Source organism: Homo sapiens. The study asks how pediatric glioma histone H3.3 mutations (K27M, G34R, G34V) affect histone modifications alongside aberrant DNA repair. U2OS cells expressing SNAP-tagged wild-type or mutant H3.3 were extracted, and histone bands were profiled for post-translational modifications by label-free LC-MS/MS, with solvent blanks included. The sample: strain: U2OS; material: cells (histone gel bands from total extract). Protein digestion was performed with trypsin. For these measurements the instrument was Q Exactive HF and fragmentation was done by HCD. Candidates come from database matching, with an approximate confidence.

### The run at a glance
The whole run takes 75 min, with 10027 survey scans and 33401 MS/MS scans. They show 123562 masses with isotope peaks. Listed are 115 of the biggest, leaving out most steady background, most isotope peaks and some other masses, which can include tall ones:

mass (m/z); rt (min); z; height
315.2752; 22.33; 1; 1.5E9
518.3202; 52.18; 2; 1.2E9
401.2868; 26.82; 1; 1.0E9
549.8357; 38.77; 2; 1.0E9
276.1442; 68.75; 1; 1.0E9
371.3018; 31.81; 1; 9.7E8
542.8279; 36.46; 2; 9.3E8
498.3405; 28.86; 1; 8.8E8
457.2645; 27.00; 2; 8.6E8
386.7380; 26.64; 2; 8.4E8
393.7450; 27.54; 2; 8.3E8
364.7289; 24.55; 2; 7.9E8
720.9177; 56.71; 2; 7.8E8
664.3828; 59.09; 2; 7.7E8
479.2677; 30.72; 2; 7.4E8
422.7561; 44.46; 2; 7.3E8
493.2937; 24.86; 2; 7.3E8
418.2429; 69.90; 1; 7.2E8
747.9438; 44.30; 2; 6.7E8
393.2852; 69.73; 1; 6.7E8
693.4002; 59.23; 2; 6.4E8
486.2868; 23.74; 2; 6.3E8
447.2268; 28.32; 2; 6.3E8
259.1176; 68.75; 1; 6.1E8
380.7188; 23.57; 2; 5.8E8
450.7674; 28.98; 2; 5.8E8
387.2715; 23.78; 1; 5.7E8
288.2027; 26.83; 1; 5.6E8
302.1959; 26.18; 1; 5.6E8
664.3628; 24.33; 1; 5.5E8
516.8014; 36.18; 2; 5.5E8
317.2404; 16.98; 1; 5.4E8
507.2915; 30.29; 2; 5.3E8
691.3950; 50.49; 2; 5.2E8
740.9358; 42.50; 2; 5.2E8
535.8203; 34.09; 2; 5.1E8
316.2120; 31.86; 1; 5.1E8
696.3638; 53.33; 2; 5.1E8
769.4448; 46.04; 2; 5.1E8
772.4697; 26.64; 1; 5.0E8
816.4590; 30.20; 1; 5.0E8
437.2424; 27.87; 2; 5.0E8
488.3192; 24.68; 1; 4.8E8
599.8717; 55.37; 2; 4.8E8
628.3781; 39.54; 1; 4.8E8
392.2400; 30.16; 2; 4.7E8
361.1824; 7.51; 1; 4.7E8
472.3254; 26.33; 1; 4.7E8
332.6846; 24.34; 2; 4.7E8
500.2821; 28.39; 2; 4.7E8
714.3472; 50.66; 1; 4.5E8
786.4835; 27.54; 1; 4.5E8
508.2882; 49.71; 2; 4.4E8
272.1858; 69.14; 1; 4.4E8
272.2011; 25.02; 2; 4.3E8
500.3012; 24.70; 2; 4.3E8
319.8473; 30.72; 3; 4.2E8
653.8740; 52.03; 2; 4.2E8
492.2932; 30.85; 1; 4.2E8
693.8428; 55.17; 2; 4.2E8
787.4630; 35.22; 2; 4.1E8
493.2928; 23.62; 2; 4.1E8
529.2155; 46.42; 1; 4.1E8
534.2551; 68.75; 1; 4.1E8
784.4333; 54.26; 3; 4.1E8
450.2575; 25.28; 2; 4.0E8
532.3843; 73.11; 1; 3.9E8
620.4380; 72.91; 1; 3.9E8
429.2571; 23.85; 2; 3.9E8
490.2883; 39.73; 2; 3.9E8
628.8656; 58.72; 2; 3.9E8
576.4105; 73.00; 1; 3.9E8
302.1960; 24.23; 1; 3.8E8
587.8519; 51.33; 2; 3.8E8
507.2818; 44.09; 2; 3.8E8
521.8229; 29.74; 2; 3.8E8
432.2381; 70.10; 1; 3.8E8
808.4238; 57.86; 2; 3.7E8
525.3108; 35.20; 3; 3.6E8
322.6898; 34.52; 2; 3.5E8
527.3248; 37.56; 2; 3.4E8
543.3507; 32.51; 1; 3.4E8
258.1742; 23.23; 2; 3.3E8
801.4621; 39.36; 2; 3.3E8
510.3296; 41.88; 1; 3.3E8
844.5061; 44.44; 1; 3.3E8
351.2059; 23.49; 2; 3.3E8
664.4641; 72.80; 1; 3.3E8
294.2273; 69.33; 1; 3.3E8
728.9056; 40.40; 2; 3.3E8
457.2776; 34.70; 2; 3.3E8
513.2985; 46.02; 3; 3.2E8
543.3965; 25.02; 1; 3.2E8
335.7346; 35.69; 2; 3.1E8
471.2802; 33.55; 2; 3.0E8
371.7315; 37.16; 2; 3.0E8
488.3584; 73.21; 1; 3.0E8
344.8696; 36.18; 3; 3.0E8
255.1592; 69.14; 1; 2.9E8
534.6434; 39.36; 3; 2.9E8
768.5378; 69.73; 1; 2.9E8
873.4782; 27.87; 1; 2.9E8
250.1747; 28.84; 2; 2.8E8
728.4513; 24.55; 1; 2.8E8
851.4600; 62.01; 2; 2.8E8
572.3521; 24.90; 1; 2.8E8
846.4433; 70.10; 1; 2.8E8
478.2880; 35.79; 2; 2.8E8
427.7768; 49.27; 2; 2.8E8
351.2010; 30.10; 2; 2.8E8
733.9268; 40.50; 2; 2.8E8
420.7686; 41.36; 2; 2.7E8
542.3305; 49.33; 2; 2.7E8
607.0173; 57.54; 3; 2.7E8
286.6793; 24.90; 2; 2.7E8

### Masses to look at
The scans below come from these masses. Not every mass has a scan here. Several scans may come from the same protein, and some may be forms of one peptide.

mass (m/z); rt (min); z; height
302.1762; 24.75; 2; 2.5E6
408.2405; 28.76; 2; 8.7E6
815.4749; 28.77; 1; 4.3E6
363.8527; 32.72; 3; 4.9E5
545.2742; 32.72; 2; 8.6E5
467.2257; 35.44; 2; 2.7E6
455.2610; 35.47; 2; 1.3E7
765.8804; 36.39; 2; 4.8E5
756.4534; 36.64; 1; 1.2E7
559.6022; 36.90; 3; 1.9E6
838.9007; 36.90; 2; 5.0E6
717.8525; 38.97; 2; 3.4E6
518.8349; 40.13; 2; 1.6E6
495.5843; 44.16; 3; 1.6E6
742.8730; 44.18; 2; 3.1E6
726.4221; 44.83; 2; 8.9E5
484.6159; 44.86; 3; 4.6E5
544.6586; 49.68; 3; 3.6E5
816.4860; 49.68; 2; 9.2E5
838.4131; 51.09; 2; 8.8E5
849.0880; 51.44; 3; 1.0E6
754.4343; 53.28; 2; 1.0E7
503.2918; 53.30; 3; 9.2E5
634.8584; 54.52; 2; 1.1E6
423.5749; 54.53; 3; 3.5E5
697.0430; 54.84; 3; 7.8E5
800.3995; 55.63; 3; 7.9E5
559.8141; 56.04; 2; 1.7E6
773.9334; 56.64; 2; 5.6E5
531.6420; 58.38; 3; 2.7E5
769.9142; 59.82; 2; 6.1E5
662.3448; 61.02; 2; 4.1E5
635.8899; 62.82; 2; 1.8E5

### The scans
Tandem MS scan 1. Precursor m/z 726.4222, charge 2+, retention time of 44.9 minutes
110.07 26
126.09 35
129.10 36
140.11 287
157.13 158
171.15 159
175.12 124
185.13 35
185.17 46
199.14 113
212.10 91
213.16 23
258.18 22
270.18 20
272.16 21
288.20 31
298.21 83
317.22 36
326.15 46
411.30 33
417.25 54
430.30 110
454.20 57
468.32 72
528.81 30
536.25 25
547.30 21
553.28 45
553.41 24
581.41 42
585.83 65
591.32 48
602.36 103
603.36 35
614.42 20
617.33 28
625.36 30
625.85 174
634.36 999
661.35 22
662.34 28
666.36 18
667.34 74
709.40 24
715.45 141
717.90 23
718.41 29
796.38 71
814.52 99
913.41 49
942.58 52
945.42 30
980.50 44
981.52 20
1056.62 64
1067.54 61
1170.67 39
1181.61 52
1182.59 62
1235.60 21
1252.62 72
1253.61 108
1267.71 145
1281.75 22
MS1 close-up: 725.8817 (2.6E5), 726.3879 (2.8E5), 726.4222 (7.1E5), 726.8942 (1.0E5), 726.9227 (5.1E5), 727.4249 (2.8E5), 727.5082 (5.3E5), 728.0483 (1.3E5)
Fragment assignments:
175.12: y1
417.25: y3
602.36: y5
715.45: y6
814.52: y7
942.58: y8
1056.62: y9
528.81: y9++
1170.67: y10
585.83: y10++
1267.71: y11
634.36: y11++
185.13: b2
625.36: y11-H2O++
625.85: y11-NH3++
157.13: a2
185.17: int VL-CO
212.10: int PN
213.16: int VL
270.18: int VLG
326.15: int PNN
454.20: int PNNQ
553.28: int PNNQV
666.36: int PNNQVL
Call: AIPNNQVLGKIER
Chance of being right: 99%
Other possibilities: -
Source protein: Endothelial differentiation-related factor 1 (EDF1, O60869)

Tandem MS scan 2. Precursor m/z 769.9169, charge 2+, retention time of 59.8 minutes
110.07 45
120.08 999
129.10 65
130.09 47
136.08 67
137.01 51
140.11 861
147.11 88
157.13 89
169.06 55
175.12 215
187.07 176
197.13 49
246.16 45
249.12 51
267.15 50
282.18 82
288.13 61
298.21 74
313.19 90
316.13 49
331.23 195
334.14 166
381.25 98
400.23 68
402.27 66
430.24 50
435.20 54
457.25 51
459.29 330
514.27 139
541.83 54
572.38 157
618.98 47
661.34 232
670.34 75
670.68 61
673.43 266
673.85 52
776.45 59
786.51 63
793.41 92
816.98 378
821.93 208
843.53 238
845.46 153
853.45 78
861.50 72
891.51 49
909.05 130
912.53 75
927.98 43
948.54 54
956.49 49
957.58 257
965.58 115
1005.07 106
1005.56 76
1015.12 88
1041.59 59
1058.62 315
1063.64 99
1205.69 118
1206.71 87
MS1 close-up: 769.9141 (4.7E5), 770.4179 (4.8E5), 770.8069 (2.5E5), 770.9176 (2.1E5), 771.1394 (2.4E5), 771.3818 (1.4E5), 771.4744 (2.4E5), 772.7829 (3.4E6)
Fragment assignments:
147.11: y1
331.23: y2
402.27: y3
459.29: y4
572.38: y5
673.43: y6
786.51: y7
843.53: y8
957.58: y9
1058.62: y10
1205.69: y11
187.07: b2
334.14: b3
129.10: y1-H2O
130.09: y1-NH3
1041.59: y10-NH3
169.06: b2-H2O
316.13: b3-H2O
249.12: int FT
313.19: int GAK[+56.0262]
120.08: imm F
Call: EGFFTNGLTLGAK[+56.0262]K
Chance of being right: 90%
Other possibilities: -
Source protein: Profilin-2 (PFN2, P35080)

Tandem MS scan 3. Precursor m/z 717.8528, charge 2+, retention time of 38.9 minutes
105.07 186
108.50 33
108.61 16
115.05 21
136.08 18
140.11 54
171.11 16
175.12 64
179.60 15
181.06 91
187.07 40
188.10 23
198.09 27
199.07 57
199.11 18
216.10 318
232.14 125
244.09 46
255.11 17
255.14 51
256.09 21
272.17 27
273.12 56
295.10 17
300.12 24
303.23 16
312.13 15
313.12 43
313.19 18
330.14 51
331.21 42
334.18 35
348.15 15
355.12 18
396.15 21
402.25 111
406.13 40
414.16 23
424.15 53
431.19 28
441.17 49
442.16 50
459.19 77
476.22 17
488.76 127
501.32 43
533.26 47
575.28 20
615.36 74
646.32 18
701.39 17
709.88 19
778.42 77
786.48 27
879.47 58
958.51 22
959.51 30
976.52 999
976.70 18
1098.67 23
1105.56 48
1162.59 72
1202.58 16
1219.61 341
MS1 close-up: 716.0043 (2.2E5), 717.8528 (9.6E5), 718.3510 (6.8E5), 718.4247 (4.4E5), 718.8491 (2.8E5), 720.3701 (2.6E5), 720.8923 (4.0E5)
Fragment assignments:
175.12: y1
232.14: y2
331.21: y3
402.25: y4
501.32: y5
615.36: y6
778.42: y7
879.47: y8
976.52: y9
488.76: y9++
1105.56: y10
1162.59: y11
1219.61: y12
216.10: b2
273.12: b3
330.14: b4
459.19: b5
958.51: y9-H2O
1202.58: y12-NH3
198.09: b2-H2O
199.07: b2-NH3
255.11: b3-H2O
256.09: b3-NH3
312.13: b4-H2O
313.12: b4-NH3
441.17: b5-H2O
442.16: b5-NH3
188.10: a2
431.19: a5
115.05: int GG
171.11: int VA
187.07: int GE
199.11: int PT
244.09: int GGE
476.22: int PTYN
575.28: int PTYNV
646.32: int PTYNVA
136.08: imm Y
Call: SQGGEPTYNVAVGR
Chance of being right: 99%
Other possibilities: -
Source protein: Profilin-2 (PFN2, P35080)

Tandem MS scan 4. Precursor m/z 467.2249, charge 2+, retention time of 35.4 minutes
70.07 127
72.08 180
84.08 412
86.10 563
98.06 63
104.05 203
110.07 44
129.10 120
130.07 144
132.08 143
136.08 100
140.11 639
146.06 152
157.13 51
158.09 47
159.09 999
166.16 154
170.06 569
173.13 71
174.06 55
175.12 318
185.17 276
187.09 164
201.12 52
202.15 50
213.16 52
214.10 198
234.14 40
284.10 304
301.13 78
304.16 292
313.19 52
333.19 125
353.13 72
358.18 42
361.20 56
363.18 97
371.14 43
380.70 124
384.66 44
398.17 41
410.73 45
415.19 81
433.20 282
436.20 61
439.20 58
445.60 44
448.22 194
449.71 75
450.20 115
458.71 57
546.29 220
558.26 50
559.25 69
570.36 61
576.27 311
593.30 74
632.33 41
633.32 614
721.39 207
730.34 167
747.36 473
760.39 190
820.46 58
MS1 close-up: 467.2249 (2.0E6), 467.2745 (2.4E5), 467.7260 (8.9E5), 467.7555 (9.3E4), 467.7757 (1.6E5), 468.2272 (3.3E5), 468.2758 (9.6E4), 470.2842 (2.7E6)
Fragment assignments:
175.12: y1
304.16: y2
433.20: y3
546.29: y4
633.32: y5
747.36: y6
301.13: b2
158.09: y1-NH3
415.19: y3-H2O
730.34: y6-NH3
284.10: b2-NH3
371.14: b3-NH3
458.71: precursor-NH3++
173.13: int SI-CO
201.12: int SI
86.10: imm L/I
159.09: imm W
Call: WNSIEER
Chance of being right: 99%
Other possibilities: -
Source protein: E3 ubiquitin-protein ligase CHIP (STUB1, Q9UNE7)

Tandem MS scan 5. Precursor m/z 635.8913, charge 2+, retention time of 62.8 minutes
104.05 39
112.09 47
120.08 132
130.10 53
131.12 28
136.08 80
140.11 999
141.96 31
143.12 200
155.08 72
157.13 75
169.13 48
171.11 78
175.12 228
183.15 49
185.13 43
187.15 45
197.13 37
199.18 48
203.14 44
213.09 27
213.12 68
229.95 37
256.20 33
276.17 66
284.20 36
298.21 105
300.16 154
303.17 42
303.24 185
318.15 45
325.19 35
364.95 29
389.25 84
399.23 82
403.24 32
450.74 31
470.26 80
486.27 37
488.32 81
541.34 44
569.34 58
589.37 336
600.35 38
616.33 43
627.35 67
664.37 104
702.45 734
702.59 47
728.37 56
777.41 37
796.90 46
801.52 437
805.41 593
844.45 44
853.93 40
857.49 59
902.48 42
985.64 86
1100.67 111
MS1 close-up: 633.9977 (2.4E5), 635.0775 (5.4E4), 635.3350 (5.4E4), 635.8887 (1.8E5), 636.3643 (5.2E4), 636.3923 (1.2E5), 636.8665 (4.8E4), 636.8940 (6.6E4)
Fragment assignments:
175.12: y1
276.17: y2
389.25: y3
488.32: y4
589.37: y5
702.45: y6
801.52: y7
985.64: y8
1100.67: y9
171.11: b2
470.26: b4
143.12: a2
399.23: int DK[+56.0262]V
112.09: imm R-NH3
Call: GLDK[+56.0262]VITVLTR
Chance of being right: 90%
Other possibilities: -
Source protein: Maternal embryonic leucine zipper kinase (MELK, Q14680)

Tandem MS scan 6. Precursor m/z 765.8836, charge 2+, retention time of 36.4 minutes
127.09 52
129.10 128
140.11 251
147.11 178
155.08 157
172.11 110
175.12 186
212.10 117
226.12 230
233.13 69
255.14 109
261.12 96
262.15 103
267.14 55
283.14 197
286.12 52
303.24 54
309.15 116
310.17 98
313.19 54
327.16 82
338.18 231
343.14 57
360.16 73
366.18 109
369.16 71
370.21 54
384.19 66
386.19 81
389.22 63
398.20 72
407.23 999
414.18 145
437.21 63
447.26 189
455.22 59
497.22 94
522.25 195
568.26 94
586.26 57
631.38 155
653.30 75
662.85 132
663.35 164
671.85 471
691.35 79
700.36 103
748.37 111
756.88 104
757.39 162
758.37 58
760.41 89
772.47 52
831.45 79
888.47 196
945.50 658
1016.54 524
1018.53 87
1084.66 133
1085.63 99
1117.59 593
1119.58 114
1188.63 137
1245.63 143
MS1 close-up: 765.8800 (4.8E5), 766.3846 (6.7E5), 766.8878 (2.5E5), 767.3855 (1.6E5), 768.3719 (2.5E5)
Fragment assignments:
147.11: y1
447.26: y4
631.38: y5
760.41: y6
831.45: y7
888.47: y8
945.50: y9
1016.54: y10
1117.59: y11
1188.63: y12
1245.63: y13
671.85: y14++
700.36: y15++
286.12: b3
343.14: b4
414.18: b5
586.26: b7
129.10: y1-H2O
662.85: y14-H2O++
663.35: y14-NH3++
691.35: y15-H2O++
497.22: b6-H2O
568.26: b7-H2O
386.19: a5
756.88: precursor-H2O++
127.09: int GP-CO
155.08: int GP
212.10: int GPG
226.12: int PGA
283.14: int GPGA
327.16: int PGAT
398.20: int PGATA
455.22: int PGATAG
757.39: precursor-H2O++ M+1
Call: MGPGATAGGAEK[+56.0262]SNVK
Chance of being right: 90%
Other possibilities: -
Source protein: Ras-related protein Rab-1A (RAB1A, P62820)

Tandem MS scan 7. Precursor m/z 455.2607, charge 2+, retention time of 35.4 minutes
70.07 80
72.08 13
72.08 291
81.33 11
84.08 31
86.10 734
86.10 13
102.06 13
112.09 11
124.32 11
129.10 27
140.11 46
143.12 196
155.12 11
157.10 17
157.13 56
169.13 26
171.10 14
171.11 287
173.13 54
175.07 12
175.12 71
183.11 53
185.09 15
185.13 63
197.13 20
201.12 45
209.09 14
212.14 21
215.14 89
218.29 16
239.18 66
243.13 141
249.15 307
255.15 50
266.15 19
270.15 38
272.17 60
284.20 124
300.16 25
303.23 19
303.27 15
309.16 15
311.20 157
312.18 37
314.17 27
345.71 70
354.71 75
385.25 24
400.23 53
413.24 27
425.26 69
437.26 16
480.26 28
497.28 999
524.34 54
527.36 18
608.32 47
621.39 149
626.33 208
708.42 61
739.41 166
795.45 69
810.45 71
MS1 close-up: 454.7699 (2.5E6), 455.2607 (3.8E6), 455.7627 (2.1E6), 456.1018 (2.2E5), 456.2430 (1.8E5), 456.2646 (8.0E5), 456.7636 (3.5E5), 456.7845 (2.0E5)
Fragment assignments:
175.12: y1
272.17: y2
400.23: y4
497.28: y5
249.15: y5++
626.33: y6
739.41: y7
810.45: y8
171.11: b2
284.20: b3
413.24: b4
255.15: y2-NH3
480.26: y5-NH3
608.32: y6-H2O
143.12: a2
385.25: a4
157.13: int AI-CO
185.13: int AI
215.14: int IE-CO
243.13: int IE
314.17: int AIE
70.07: imm P
72.08: imm V
86.10: imm L/I
102.06: imm E
112.09: imm R-NH3
Call: VAIEPGAPR
Chance of being right: 99%
Other possibilities: -
Source protein: Sorbitol dehydrogenase (SORD, Q00796)

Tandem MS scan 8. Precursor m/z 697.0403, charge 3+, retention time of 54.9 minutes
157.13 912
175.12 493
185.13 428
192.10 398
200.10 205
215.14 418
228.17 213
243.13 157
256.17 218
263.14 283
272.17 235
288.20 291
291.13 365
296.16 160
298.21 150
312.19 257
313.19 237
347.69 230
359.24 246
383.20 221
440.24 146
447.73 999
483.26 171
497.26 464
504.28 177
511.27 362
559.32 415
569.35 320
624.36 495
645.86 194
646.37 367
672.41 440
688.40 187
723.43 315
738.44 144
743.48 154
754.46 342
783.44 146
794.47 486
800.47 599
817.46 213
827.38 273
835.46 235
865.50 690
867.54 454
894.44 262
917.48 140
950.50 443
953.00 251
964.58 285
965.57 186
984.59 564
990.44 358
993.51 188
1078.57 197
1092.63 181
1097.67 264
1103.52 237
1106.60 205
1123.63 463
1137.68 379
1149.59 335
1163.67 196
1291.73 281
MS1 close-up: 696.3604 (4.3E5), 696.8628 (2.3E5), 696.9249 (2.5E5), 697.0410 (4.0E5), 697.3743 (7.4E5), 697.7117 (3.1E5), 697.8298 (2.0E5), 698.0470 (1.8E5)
Fragment assignments:
175.12: y1
440.24: y3
511.27: y4
624.36: y5
723.43: y6
794.47: y7
865.50: y8
964.58: y9
1092.63: y10
1163.67: y11
1291.73: y13
646.37: y13++
917.48: y18++
953.00: y19++
185.13: b2
256.17: b3
313.19: b4
157.13: a2
228.17: a3
200.10: int GAA
Call: AIAGGDEK[+56.0262]GAAQVAAVLAQHR
Chance of being right: 90%
Other possibilities: -
Source protein: Sharpin (SHARPIN, Q9H0F6)

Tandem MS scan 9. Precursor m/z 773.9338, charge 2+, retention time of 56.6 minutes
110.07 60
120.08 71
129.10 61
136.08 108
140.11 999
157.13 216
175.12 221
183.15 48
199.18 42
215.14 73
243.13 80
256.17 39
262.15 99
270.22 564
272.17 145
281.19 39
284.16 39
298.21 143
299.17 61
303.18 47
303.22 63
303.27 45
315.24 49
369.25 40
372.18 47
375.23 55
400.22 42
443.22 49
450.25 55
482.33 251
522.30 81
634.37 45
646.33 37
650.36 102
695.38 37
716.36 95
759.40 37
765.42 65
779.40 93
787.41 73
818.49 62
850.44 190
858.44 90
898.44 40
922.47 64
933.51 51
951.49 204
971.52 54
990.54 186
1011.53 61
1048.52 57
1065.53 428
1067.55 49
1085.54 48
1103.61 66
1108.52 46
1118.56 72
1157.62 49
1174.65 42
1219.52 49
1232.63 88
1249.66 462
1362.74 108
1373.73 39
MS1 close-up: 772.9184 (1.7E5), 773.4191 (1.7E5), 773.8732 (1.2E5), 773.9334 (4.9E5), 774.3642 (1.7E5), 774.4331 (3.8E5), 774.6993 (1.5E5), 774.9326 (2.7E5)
Fragment assignments:
175.12: y1
262.15: y2
375.23: y3
522.30: y4
650.36: y5
779.40: y6
850.44: y7
951.49: y8
1065.53: y9
1249.66: y10
1362.74: y11
298.21: b2
482.33: b3
1232.63: y10-NH3
281.19: b2-NH3
157.13: a1
270.22: a2
765.42: precursor-NH3++
299.17: int K[+56.0262]N
400.22: int K[+56.0262]NT
120.08: imm F
Call: K[+56.0262]LK[+56.0262]NTAEQFLSR
Chance of being right: 85%
Other possibilities: [+56.0262]-KLK[+56.0262]NTAEQFLSR, 5%
The doubt is over which residue is modified.
Source protein: DNA polymerase alpha catalytic subunit (POLA1, P09884)

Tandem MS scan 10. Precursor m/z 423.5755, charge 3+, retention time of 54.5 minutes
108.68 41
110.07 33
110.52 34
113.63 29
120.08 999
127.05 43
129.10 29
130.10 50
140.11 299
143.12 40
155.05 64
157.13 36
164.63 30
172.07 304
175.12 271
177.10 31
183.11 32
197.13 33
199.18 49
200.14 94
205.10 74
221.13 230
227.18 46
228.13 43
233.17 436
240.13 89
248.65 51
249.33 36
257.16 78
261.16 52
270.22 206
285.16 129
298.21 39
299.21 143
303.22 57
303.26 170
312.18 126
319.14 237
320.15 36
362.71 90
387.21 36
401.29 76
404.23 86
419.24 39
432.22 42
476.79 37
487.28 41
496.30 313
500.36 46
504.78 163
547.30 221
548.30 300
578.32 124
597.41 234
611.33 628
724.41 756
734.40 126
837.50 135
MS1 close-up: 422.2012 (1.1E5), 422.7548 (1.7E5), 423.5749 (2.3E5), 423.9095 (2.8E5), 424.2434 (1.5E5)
Fragment assignments:
175.12: y1
312.18: y2
496.30: y3
248.65: y3++
611.33: y4
724.41: y5
362.71: y5++
837.50: y6
504.78: y8++
578.32: y9++
261.16: b2
432.22: b4
233.17: a2
404.23: a4
172.07: int GN
177.10: int FG-CO
199.18: int IL-CO
200.14: int NI-CO
205.10: int FG
227.18: int IL
228.13: int NI
285.16: int GNI
319.14: int FGN
110.07: imm H
120.08: imm F
Call: LFGNILDK[+56.0262]HR
Chance of being right: 90%
Other possibilities: -
Source protein: DNA (cytosine-5)-methyltransferase 1 (DNMT1, P26358)

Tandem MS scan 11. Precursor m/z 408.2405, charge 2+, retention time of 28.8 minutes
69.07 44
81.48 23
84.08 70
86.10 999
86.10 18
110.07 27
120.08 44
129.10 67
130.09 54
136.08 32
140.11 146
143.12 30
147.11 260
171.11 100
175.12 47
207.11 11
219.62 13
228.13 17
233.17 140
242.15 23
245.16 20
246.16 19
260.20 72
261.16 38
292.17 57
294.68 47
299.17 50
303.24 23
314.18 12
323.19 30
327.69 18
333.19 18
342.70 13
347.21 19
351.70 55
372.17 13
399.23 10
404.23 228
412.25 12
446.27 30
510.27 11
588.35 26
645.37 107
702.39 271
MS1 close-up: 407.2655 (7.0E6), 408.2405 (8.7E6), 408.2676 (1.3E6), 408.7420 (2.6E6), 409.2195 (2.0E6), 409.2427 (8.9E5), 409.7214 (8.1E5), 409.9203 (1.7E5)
Fragment assignments:
175.12: y1
246.16: y2
347.21: y3
404.23: y4
588.35: y5
294.68: y5++
645.37: y6
323.19: y6++
702.39: y7
351.70: y7++
171.11: b2
228.13: b3
412.25: b4
314.18: y6-H2O++
342.70: y7-H2O++
143.12: a2
399.23: precursor-H2O++
242.15: int GK[+56.0262]
299.17: int GGK[+56.0262]
86.10: imm L/I
Call: IGGK[+56.0262]GTAR
Chance of being right: 90%
Other possibilities: -
Source protein: Transcription factor BTF3 (BTF3, P20290) (or a close relative)

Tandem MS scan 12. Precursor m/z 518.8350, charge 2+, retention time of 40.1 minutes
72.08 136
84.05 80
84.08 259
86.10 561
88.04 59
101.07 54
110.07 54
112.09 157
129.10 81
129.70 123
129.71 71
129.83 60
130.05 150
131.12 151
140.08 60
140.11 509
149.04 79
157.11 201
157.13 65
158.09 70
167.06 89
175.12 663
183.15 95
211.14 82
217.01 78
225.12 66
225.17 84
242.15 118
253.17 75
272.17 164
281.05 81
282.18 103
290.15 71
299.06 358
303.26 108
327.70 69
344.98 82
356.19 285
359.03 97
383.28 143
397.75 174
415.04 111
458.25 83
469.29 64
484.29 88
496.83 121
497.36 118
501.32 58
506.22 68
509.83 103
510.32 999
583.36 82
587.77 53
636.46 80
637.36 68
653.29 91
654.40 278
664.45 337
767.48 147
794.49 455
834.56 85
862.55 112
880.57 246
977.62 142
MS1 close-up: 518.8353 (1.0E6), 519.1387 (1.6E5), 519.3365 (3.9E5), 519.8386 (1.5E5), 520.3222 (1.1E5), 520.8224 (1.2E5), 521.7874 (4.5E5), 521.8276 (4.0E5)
Fragment assignments:
175.12: y1
654.40: y5
327.70: y5++
767.48: y6
880.57: y7
383.28: b3
664.45: b5
862.55: b7
157.11: y1-H2O
158.09: y1-NH3
356.19: y3-NH3
637.36: y5-NH3
253.17: b2-NH3
636.46: a5
834.56: a7
509.83: precursor-H2O++
510.32: precursor-NH3++
183.15: int LP-CO
211.14: int LP
282.18: int PK[+56.0262]
86.10: imm L/I
112.09: imm R-NH3
Call: RILPK[+56.0262]PTR
Chance of being right: 65%
Other possibilities: -
Source protein: Small ribosomal subunit protein eS7 (RPS7, P62081), if the peptide is right

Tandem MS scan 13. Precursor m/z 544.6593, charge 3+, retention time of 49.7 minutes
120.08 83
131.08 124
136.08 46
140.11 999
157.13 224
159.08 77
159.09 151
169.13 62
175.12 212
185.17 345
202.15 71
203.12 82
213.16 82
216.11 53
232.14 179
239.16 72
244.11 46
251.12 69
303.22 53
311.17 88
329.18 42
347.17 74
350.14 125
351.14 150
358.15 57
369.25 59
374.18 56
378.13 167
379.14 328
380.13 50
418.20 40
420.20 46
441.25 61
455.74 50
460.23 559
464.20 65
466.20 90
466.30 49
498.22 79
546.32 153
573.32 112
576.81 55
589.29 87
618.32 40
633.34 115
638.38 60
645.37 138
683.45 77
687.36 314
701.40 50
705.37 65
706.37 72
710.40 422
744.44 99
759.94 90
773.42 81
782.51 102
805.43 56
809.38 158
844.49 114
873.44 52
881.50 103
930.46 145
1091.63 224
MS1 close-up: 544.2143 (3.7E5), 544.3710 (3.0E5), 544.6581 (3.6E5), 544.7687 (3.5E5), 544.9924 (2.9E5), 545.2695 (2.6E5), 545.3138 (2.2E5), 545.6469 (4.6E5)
Fragment assignments:
175.12: y1
645.37: y6
744.44: y7
881.50: y8
441.25: y8++
1091.63: y10
546.32: y10++
710.40: y13++
759.94: y14++
213.16: b2
638.38: b6
701.40: y13-H2O++
185.17: a2
311.17: int GSK[+56.0262]-H2O
329.18: int GSK[+56.0262]
Call: IVGSK[+56.0262]PLHVTLGQAR
Chance of being right: 85%
Other possibilities: -
Source protein: Polyadenylate-binding protein 5 (PABPC5, Q96DU9)

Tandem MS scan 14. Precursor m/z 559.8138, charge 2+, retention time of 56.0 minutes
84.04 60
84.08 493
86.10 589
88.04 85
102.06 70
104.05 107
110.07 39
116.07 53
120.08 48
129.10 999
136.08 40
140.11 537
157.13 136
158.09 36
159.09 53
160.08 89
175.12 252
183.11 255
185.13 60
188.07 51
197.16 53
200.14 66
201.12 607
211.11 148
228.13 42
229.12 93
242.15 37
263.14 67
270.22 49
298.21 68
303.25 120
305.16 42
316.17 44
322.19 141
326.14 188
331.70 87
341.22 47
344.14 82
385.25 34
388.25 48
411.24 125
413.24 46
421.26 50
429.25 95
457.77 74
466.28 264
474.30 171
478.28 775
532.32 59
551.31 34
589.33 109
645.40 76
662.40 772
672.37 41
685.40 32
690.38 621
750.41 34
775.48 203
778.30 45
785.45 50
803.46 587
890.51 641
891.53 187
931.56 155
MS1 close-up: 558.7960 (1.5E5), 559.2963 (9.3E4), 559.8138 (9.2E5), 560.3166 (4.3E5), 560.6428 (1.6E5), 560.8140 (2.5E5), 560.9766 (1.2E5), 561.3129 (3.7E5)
Fragment assignments:
175.12: y1
322.19: y2
421.26: y3
478.28: y4
662.40: y5
331.70: y5++
775.48: y6
388.25: y6++
890.51: y7
229.12: b2
344.14: b3
158.09: y1-NH3
305.16: y2-NH3
211.11: b2-H2O
326.14: b3-H2O
102.06: a1
201.12: a2
242.15: int K[+56.0262]G
270.22: int IK[+56.0262]-CO
298.21: int IK[+56.0262]
341.22: int K[+56.0262]GV
413.24: int DIK[+56.0262]
84.04: imm E-H2O
86.10: imm L/I
88.04: imm D
120.08: imm F
Call: EVDIK[+56.0262]GVFR
Chance of being right: 90%
Other possibilities: -
Source protein: Sorbitol dehydrogenase (SORD, Q00796)

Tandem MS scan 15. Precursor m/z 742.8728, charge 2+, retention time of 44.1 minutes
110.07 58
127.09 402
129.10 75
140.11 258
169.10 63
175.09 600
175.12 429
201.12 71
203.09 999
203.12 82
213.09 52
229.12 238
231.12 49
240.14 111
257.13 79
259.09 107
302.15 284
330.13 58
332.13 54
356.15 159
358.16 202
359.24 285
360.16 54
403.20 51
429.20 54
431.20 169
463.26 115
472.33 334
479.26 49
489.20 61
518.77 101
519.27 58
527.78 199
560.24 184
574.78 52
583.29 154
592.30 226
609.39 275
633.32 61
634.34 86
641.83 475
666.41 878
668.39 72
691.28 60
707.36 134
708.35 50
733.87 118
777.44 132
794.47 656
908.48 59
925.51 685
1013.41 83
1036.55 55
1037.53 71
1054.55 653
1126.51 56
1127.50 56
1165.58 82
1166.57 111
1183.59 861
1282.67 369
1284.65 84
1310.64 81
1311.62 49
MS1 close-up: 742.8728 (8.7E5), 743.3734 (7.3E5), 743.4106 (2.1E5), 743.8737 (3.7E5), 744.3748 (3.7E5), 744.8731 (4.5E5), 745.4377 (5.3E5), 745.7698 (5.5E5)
Fragment assignments:
175.12: y1
359.24: y2
472.33: y3
609.39: y4
666.41: y5
794.47: y6
925.51: y7
463.26: y7++
1054.55: y8
527.78: y8++
1183.59: y9
592.30: y9++
1282.67: y10
641.83: y10++
707.36: y11++
203.09: b2
302.15: b3
431.20: b4
560.24: b5
691.28: b6
1013.41: b9
1126.51: b10
1310.64: b11
777.44: y6-NH3
908.48: y7-NH3
1036.55: y8-H2O
1037.53: y8-NH3
518.77: y8-H2O++
519.27: y8-NH3++
1165.58: y9-H2O
1166.57: y9-NH3
583.29: y9-H2O++
633.32: y10-NH3++
175.09: a2
403.20: a4
733.87: precursor-H2O++
201.12: int VE-CO
229.12: int VE
231.12: int MV
259.09: int EE
358.16: int VEE
360.16: int MVE
489.20: int MVEE
110.07: imm H
1127.50: b10 M+1
Call: AMVEEMQGHLK[+56.0262]R
Chance of being right: 90%
Other possibilities: -
Source protein: Transducin beta-like protein 2 (TBL2, Q9Y4P3)

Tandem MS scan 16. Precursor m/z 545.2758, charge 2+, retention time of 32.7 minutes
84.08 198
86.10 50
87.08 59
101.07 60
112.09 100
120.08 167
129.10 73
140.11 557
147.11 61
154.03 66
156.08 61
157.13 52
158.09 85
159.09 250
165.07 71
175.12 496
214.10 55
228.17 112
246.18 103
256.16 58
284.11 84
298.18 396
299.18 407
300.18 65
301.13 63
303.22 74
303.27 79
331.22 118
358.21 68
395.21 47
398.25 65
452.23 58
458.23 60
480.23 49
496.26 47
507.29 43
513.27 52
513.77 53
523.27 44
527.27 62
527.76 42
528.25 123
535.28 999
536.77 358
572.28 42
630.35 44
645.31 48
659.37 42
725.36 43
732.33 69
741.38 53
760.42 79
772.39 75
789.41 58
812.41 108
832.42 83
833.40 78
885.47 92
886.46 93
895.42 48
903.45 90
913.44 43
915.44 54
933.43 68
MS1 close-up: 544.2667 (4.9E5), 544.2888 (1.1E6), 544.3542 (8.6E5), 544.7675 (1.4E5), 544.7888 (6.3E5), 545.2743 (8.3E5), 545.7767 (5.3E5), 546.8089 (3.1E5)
Compared with scan 4, the neutral mass is about 156.10 Da heavier. Shared peaks include scan 4's b2 and y1. Moved by the same mass: that scan's y5 to 789.41 (y6 here), y6 to 903.45 (y7 here).
Fragment assignments:
175.12: y1
331.22: y2
789.41: y6
395.21: y6++
903.45: y7
452.23: y7++
301.13: b2
915.44: b7
458.23: b7++
158.09: y1-NH3
572.28: y4-NH3
772.39: y6-NH3
885.47: y7-H2O
284.11: b2-NH3
536.77: precursor-NH3++
86.10: imm L/I
112.09: imm R-NH3
159.09: imm W
Call: WNSIEERR
Chance of being right: 90%
Other possibilities: -
Source protein: E3 ubiquitin-protein ligase CHIP (STUB1, Q9UNE7)

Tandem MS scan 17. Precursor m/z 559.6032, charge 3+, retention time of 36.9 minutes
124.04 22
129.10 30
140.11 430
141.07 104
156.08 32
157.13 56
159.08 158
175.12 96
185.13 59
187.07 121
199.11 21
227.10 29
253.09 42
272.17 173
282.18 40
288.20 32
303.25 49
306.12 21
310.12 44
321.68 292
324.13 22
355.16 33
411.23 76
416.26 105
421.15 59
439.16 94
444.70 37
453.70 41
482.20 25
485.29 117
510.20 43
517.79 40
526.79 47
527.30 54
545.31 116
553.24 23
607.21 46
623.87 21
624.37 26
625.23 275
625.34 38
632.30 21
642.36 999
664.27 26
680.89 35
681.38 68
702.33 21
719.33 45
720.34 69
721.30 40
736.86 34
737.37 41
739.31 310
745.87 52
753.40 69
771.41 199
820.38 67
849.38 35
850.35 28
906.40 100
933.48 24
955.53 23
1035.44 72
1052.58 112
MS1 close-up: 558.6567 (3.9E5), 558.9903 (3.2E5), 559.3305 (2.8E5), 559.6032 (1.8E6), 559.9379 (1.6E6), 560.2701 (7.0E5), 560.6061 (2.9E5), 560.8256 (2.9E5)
Fragment assignments:
175.12: y1
288.20: y2
416.26: y3
545.31: y4
642.36: y5
321.68: y5++
771.41: y6
955.53: y7
1052.58: y8
526.79: y8++
745.87: y12++
187.07: b2
510.20: b5
625.23: b6
906.40: b8
453.70: b8++
1035.44: b9
527.30: y4-H2O
625.34: y5-NH3
753.40: y6-H2O
517.79: y8-H2O++
736.86: y12-H2O++
607.21: b6-H2O
444.70: b8-H2O++
159.08: a2
482.20: a5
199.11: int EP-CO
227.10: int EP
253.09: int HD
282.18: int PK[+56.0262]
306.12: int EGH-H2O
310.12: int GHD
324.13: int EGH
355.16: int PEQ
411.23: int PK[+56.0262]E
439.16: int EGHD
Call: GEEGHDPK[+56.0262]EPEQLR
Chance of being right: 90%
Other possibilities: -
Source protein: Heterogeneous nuclear ribonucleoprotein A3 (HNRNPA3, P51991)

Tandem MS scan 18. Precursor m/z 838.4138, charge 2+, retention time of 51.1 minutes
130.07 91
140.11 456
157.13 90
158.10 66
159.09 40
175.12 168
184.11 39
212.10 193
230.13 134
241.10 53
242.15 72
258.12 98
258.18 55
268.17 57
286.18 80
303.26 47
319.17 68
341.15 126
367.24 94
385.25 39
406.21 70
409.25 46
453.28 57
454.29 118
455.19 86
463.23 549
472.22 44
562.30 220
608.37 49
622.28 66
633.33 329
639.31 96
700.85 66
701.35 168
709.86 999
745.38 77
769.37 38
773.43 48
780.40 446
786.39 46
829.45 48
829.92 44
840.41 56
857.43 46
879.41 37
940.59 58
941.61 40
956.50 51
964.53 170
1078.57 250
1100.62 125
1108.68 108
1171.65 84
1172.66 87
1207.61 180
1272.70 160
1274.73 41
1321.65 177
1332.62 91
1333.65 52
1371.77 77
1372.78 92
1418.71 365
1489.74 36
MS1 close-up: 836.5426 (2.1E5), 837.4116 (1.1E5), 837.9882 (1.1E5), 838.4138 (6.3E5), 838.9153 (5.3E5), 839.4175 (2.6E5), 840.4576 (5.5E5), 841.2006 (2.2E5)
Fragment assignments:
175.12: y1
319.17: y3
406.21: y4
463.23: y5
562.30: y6
633.33: y7
780.40: y8
964.53: y9
1078.57: y10
1207.61: y11
1321.65: y12
1418.71: y13
709.86: y13++
1489.74: y14
745.38: y14++
258.12: b2
700.85: y13-H2O++
701.35: y13-NH3++
879.41: b7-NH3
230.13: a2
184.11: int PN-CO
212.10: int PN
341.15: int PNE
455.19: int PNEN
639.31: int PNENK[+56.0262]
159.09: imm W
Call: WAPNENK[+56.0262]FAVGSGSR
Chance of being right: 90%
Other possibilities: -
Source protein: Actin-related protein 2/3 complex subunit 1B (ARPC1B, O15143)

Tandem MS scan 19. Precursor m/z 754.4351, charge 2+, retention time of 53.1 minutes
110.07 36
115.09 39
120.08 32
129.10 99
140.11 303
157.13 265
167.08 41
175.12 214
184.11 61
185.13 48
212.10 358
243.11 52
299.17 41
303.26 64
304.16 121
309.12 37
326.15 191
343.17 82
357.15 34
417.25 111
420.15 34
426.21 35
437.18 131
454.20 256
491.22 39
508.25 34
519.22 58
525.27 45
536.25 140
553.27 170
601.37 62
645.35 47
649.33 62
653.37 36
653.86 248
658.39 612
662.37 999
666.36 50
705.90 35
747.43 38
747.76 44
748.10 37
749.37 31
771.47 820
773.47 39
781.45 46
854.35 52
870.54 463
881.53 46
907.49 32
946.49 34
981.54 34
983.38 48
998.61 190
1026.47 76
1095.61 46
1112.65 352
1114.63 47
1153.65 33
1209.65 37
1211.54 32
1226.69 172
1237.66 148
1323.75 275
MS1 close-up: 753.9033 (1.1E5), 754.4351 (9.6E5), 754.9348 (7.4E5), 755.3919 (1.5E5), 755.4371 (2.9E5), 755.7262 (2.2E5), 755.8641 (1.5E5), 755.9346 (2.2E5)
Relative to scan 1, this peptide measures about 56.03 Da heavier. The peaks in common include that scan's b2, y1 and y3. Shifted by that mass: scan 1's y5 to 658.39, y6 to 771.47, y7 to 870.54, y8 to 998.61, y9 to 1112.65.
Fragment assignments:
175.12: y1
304.16: y2
417.25: y3
601.37: y4
658.39: y5
771.47: y6
870.54: y7
998.61: y8
1112.65: y9
1226.69: y10
1323.75: y11
662.37: y11++
185.13: b2
653.37: y11-H2O++
653.86: y11-NH3++
157.13: a2
184.11: int PN-CO
212.10: int PN
243.11: int NQ
326.15: int PNN
357.15: int NNQ
454.20: int PNNQ
553.27: int PNNQV
666.36: int PNNQVL
Call: AIPNNQVLGK[+56.0262]IER
Chance of being right: 90%
Other possibilities: -
Source protein: Endothelial differentiation-related factor 1 (EDF1, O60869)

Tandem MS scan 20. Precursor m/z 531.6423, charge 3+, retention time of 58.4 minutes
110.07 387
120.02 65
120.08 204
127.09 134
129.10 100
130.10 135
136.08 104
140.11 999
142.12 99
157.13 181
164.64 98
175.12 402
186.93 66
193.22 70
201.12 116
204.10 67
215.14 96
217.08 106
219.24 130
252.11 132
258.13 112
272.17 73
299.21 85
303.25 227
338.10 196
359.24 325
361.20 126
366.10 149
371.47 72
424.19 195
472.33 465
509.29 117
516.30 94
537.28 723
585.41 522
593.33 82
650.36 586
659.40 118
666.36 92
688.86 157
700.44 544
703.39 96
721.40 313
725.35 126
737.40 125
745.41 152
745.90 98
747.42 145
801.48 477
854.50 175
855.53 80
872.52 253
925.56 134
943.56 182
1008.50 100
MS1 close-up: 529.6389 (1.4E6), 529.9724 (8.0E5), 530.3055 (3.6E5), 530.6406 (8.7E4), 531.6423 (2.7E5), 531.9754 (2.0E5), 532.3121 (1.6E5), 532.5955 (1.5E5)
Fragment assignments:
175.12: y1
359.24: y2
472.33: y3
585.41: y4
700.44: y5
801.48: y6
872.52: y7
943.56: y8
252.11: b2
424.19: b4
537.28: b5
650.36: b6
721.40: b7
361.20: b7++
1008.50: b10
854.50: y7-H2O
925.56: y8-H2O
703.39: b7-H2O
509.29: a5
217.08: int TD
110.07: imm H
Call: HNTALLAATDLLK[+56.0262]R
Chance of being right: 90%
Other possibilities: -
Source protein: Ubiquinone biosynthesis monooxygenase COQ6, mitochondrial (COQ6, Q9Y2Z9)

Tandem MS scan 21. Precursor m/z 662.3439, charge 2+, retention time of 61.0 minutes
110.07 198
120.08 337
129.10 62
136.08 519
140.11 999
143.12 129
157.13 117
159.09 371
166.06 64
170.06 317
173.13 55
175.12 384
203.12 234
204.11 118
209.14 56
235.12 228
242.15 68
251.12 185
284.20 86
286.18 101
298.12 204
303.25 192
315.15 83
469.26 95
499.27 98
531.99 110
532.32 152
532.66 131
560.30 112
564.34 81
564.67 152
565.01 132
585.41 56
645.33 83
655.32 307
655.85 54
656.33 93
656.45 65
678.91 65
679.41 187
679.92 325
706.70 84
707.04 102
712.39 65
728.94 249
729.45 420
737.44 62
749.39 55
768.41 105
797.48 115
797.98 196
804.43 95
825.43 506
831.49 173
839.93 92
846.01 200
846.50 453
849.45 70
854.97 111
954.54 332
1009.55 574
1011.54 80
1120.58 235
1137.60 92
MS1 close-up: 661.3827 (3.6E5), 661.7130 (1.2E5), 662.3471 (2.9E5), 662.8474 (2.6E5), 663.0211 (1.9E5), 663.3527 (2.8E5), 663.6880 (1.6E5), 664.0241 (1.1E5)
Fragment assignments:
175.12: y1
469.26: y3
655.32: y5
768.41: y6
825.43: y7
1009.55: y8
1137.60: y9
315.15: b2
499.27: b3
1120.58: y9-NH3
560.30: y9-H2O++
298.12: b2-NH3
120.08: imm F
159.09: imm W
Call: WQK[+56.0262]GIGEFFR
Chance of being right: 90%
Other possibilities: -
Source protein: PCNA-associated factor (PCLAF, Q15004)

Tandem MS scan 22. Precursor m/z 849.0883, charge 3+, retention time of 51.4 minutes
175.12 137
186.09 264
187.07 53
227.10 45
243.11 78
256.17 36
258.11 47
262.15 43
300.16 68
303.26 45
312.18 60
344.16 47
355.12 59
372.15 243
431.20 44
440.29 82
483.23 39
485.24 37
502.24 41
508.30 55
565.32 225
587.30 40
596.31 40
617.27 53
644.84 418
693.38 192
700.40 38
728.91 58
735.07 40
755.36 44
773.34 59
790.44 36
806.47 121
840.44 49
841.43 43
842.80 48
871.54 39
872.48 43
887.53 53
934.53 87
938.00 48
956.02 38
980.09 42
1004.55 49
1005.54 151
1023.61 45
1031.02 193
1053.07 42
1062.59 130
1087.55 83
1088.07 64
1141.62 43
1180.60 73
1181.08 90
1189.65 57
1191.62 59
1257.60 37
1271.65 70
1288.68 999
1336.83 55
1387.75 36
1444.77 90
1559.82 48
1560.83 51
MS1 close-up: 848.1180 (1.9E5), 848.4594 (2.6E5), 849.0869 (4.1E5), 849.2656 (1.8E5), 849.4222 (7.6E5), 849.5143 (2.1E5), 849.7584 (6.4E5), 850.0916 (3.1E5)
Fragment assignments:
175.12: y1
312.18: y2
508.30: y4
565.32: y5
693.38: y6
806.47: y7
934.53: y8
1005.54: y9
1062.59: y10
1191.62: y11
596.31: y11++
1288.68: y12
644.84: y12++
1387.75: y13
1444.77: y14
1559.82: y15
1031.02: y19++
1087.55: y20++
1180.60: y22++
186.09: b2
243.11: b3
372.15: b4
485.24: b5
1257.60: b12
1271.65: y12-NH3
355.12: b4-NH3
187.07: int GE
227.10: int PE
258.11: int AGE
300.16: int K[+56.0262]D
1560.83: y15 M+1
Call: NAGEIGEMK[+56.0262]DGVPEGAQLQGPVHR
Chance of being right: 90%
Other possibilities: -
Source protein: Isoform 2 of Y-box-binding protein 3 (YBX3, P16989-2)

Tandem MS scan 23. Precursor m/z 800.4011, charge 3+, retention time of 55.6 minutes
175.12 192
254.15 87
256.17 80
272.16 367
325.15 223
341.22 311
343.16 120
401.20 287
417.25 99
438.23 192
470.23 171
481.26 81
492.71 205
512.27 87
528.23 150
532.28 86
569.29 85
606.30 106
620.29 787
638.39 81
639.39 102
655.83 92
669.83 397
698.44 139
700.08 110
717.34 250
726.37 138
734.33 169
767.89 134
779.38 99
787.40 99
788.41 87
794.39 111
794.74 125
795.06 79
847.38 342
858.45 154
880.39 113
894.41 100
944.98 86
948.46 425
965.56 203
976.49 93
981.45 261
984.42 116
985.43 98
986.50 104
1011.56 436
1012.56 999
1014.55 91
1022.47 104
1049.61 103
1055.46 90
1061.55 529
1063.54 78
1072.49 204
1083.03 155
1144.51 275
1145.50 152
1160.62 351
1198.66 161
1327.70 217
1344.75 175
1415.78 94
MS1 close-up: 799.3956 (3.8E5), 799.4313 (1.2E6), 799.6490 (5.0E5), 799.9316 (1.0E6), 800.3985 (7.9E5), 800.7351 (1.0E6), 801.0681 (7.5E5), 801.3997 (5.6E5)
Fragment assignments:
175.12: y1
417.25: y3
734.33: y6
948.46: y8
1061.55: y9
1160.62: y10
1344.75: y11
1415.78: y12
984.42: b8
492.71: b8++
1055.46: b9
528.23: b9++
620.29: b10++
669.83: b11++
726.37: b12++
1327.70: y11-NH3
767.89: b13-H2O++
794.39: precursor-H2O+++
256.17: int AK[+56.0262]
Call: RMDEISDHAK[+56.0262]VLTLSDDLER
Chance of being right: 90%
Other possibilities: -
Source protein: Eukaryotic translation initiation factor 5 (EIF5, P55010)

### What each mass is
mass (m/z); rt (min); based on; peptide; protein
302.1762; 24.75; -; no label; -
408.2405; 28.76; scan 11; IGGK[+56.0262]GTAR; BTF3 (or a close relative)
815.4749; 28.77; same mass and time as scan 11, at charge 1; IGGK[+56.0262]GTAR; BTF3 (or a close relative)
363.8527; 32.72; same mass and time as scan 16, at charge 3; WNSIEERR; STUB1
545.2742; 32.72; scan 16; WNSIEERR; STUB1
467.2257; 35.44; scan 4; WNSIEER; STUB1
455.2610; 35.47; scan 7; VAIEPGAPR; SORD
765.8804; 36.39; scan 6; MGPGATAGGAEK[+56.0262]SNVK; RAB1A
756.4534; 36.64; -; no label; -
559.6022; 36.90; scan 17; GEEGHDPK[+56.0262]EPEQLR; HNRNPA3
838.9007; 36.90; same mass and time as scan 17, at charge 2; GEEGHDPK[+56.0262]EPEQLR; HNRNPA3
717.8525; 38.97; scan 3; SQGGEPTYNVAVGR; PFN2
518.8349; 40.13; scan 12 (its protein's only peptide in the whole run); RILPK[+56.0262]PTR (uncertain); RPS7, if the peptide is right (rests on one peptide)
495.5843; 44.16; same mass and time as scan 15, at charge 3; AMVEEMQGHLK[+56.0262]R; TBL2
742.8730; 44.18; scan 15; AMVEEMQGHLK[+56.0262]R; TBL2
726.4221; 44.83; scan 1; AIPNNQVLGKIER; EDF1
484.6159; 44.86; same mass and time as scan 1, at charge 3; AIPNNQVLGKIER; EDF1
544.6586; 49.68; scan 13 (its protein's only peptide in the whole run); IVGSK[+56.0262]PLHVTLGQAR; PABPC5 (rests on one peptide)
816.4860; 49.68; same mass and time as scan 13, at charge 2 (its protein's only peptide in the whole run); IVGSK[+56.0262]PLHVTLGQAR; PABPC5 (rests on one peptide)
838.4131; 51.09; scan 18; WAPNENK[+56.0262]FAVGSGSR; ARPC1B
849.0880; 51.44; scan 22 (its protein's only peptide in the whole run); NAGEIGEMK[+56.0262]DGVPEGAQLQGPVHR; YBX3 (rests on one peptide)
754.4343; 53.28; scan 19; AIPNNQVLGK[+56.0262]IER; EDF1
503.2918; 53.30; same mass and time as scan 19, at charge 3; AIPNNQVLGK[+56.0262]IER; EDF1
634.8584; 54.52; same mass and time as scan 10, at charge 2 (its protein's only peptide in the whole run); LFGNILDK[+56.0262]HR; DNMT1 (rests on one peptide)
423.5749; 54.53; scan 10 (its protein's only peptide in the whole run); LFGNILDK[+56.0262]HR; DNMT1 (rests on one peptide)
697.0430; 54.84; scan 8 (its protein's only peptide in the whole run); AIAGGDEK[+56.0262]GAAQVAAVLAQHR; SHARPIN (rests on one peptide)
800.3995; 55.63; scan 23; RMDEISDHAK[+56.0262]VLTLSDDLER; EIF5
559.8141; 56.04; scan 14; EVDIK[+56.0262]GVFR; SORD
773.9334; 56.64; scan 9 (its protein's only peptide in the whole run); K[+56.0262]LK[+56.0262]NTAEQFLSR (site uncertain); POLA1 (rests on one peptide)
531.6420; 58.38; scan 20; HNTALLAATDLLK[+56.0262]R; COQ6
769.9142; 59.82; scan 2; EGFFTNGLTLGAK[+56.0262]K; PFN2
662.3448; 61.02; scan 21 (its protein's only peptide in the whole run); WQK[+56.0262]GIGEFFR; PCLAF (rests on one peptide)
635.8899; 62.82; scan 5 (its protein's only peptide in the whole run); GLDK[+56.0262]VITVLTR; MELK (rests on one peptide)

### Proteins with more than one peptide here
- Scans 2 and 3: 2 peptides of Profilin-2 (PFN2, P35080). These scans cover residues 57-70 and 92-105 of its 140 residues.
- Scans 4 and 16: 2 peptides of E3 ubiquitin-protein ligase CHIP (STUB1, Q9UNE7). These scans cover residues 147-154 of its 303 residues.
- Scans 7 and 14: 2 peptides of Sorbitol dehydrogenase (SORD, Q00796). These scans cover residues 92-100 and 291-299 of its 357 residues.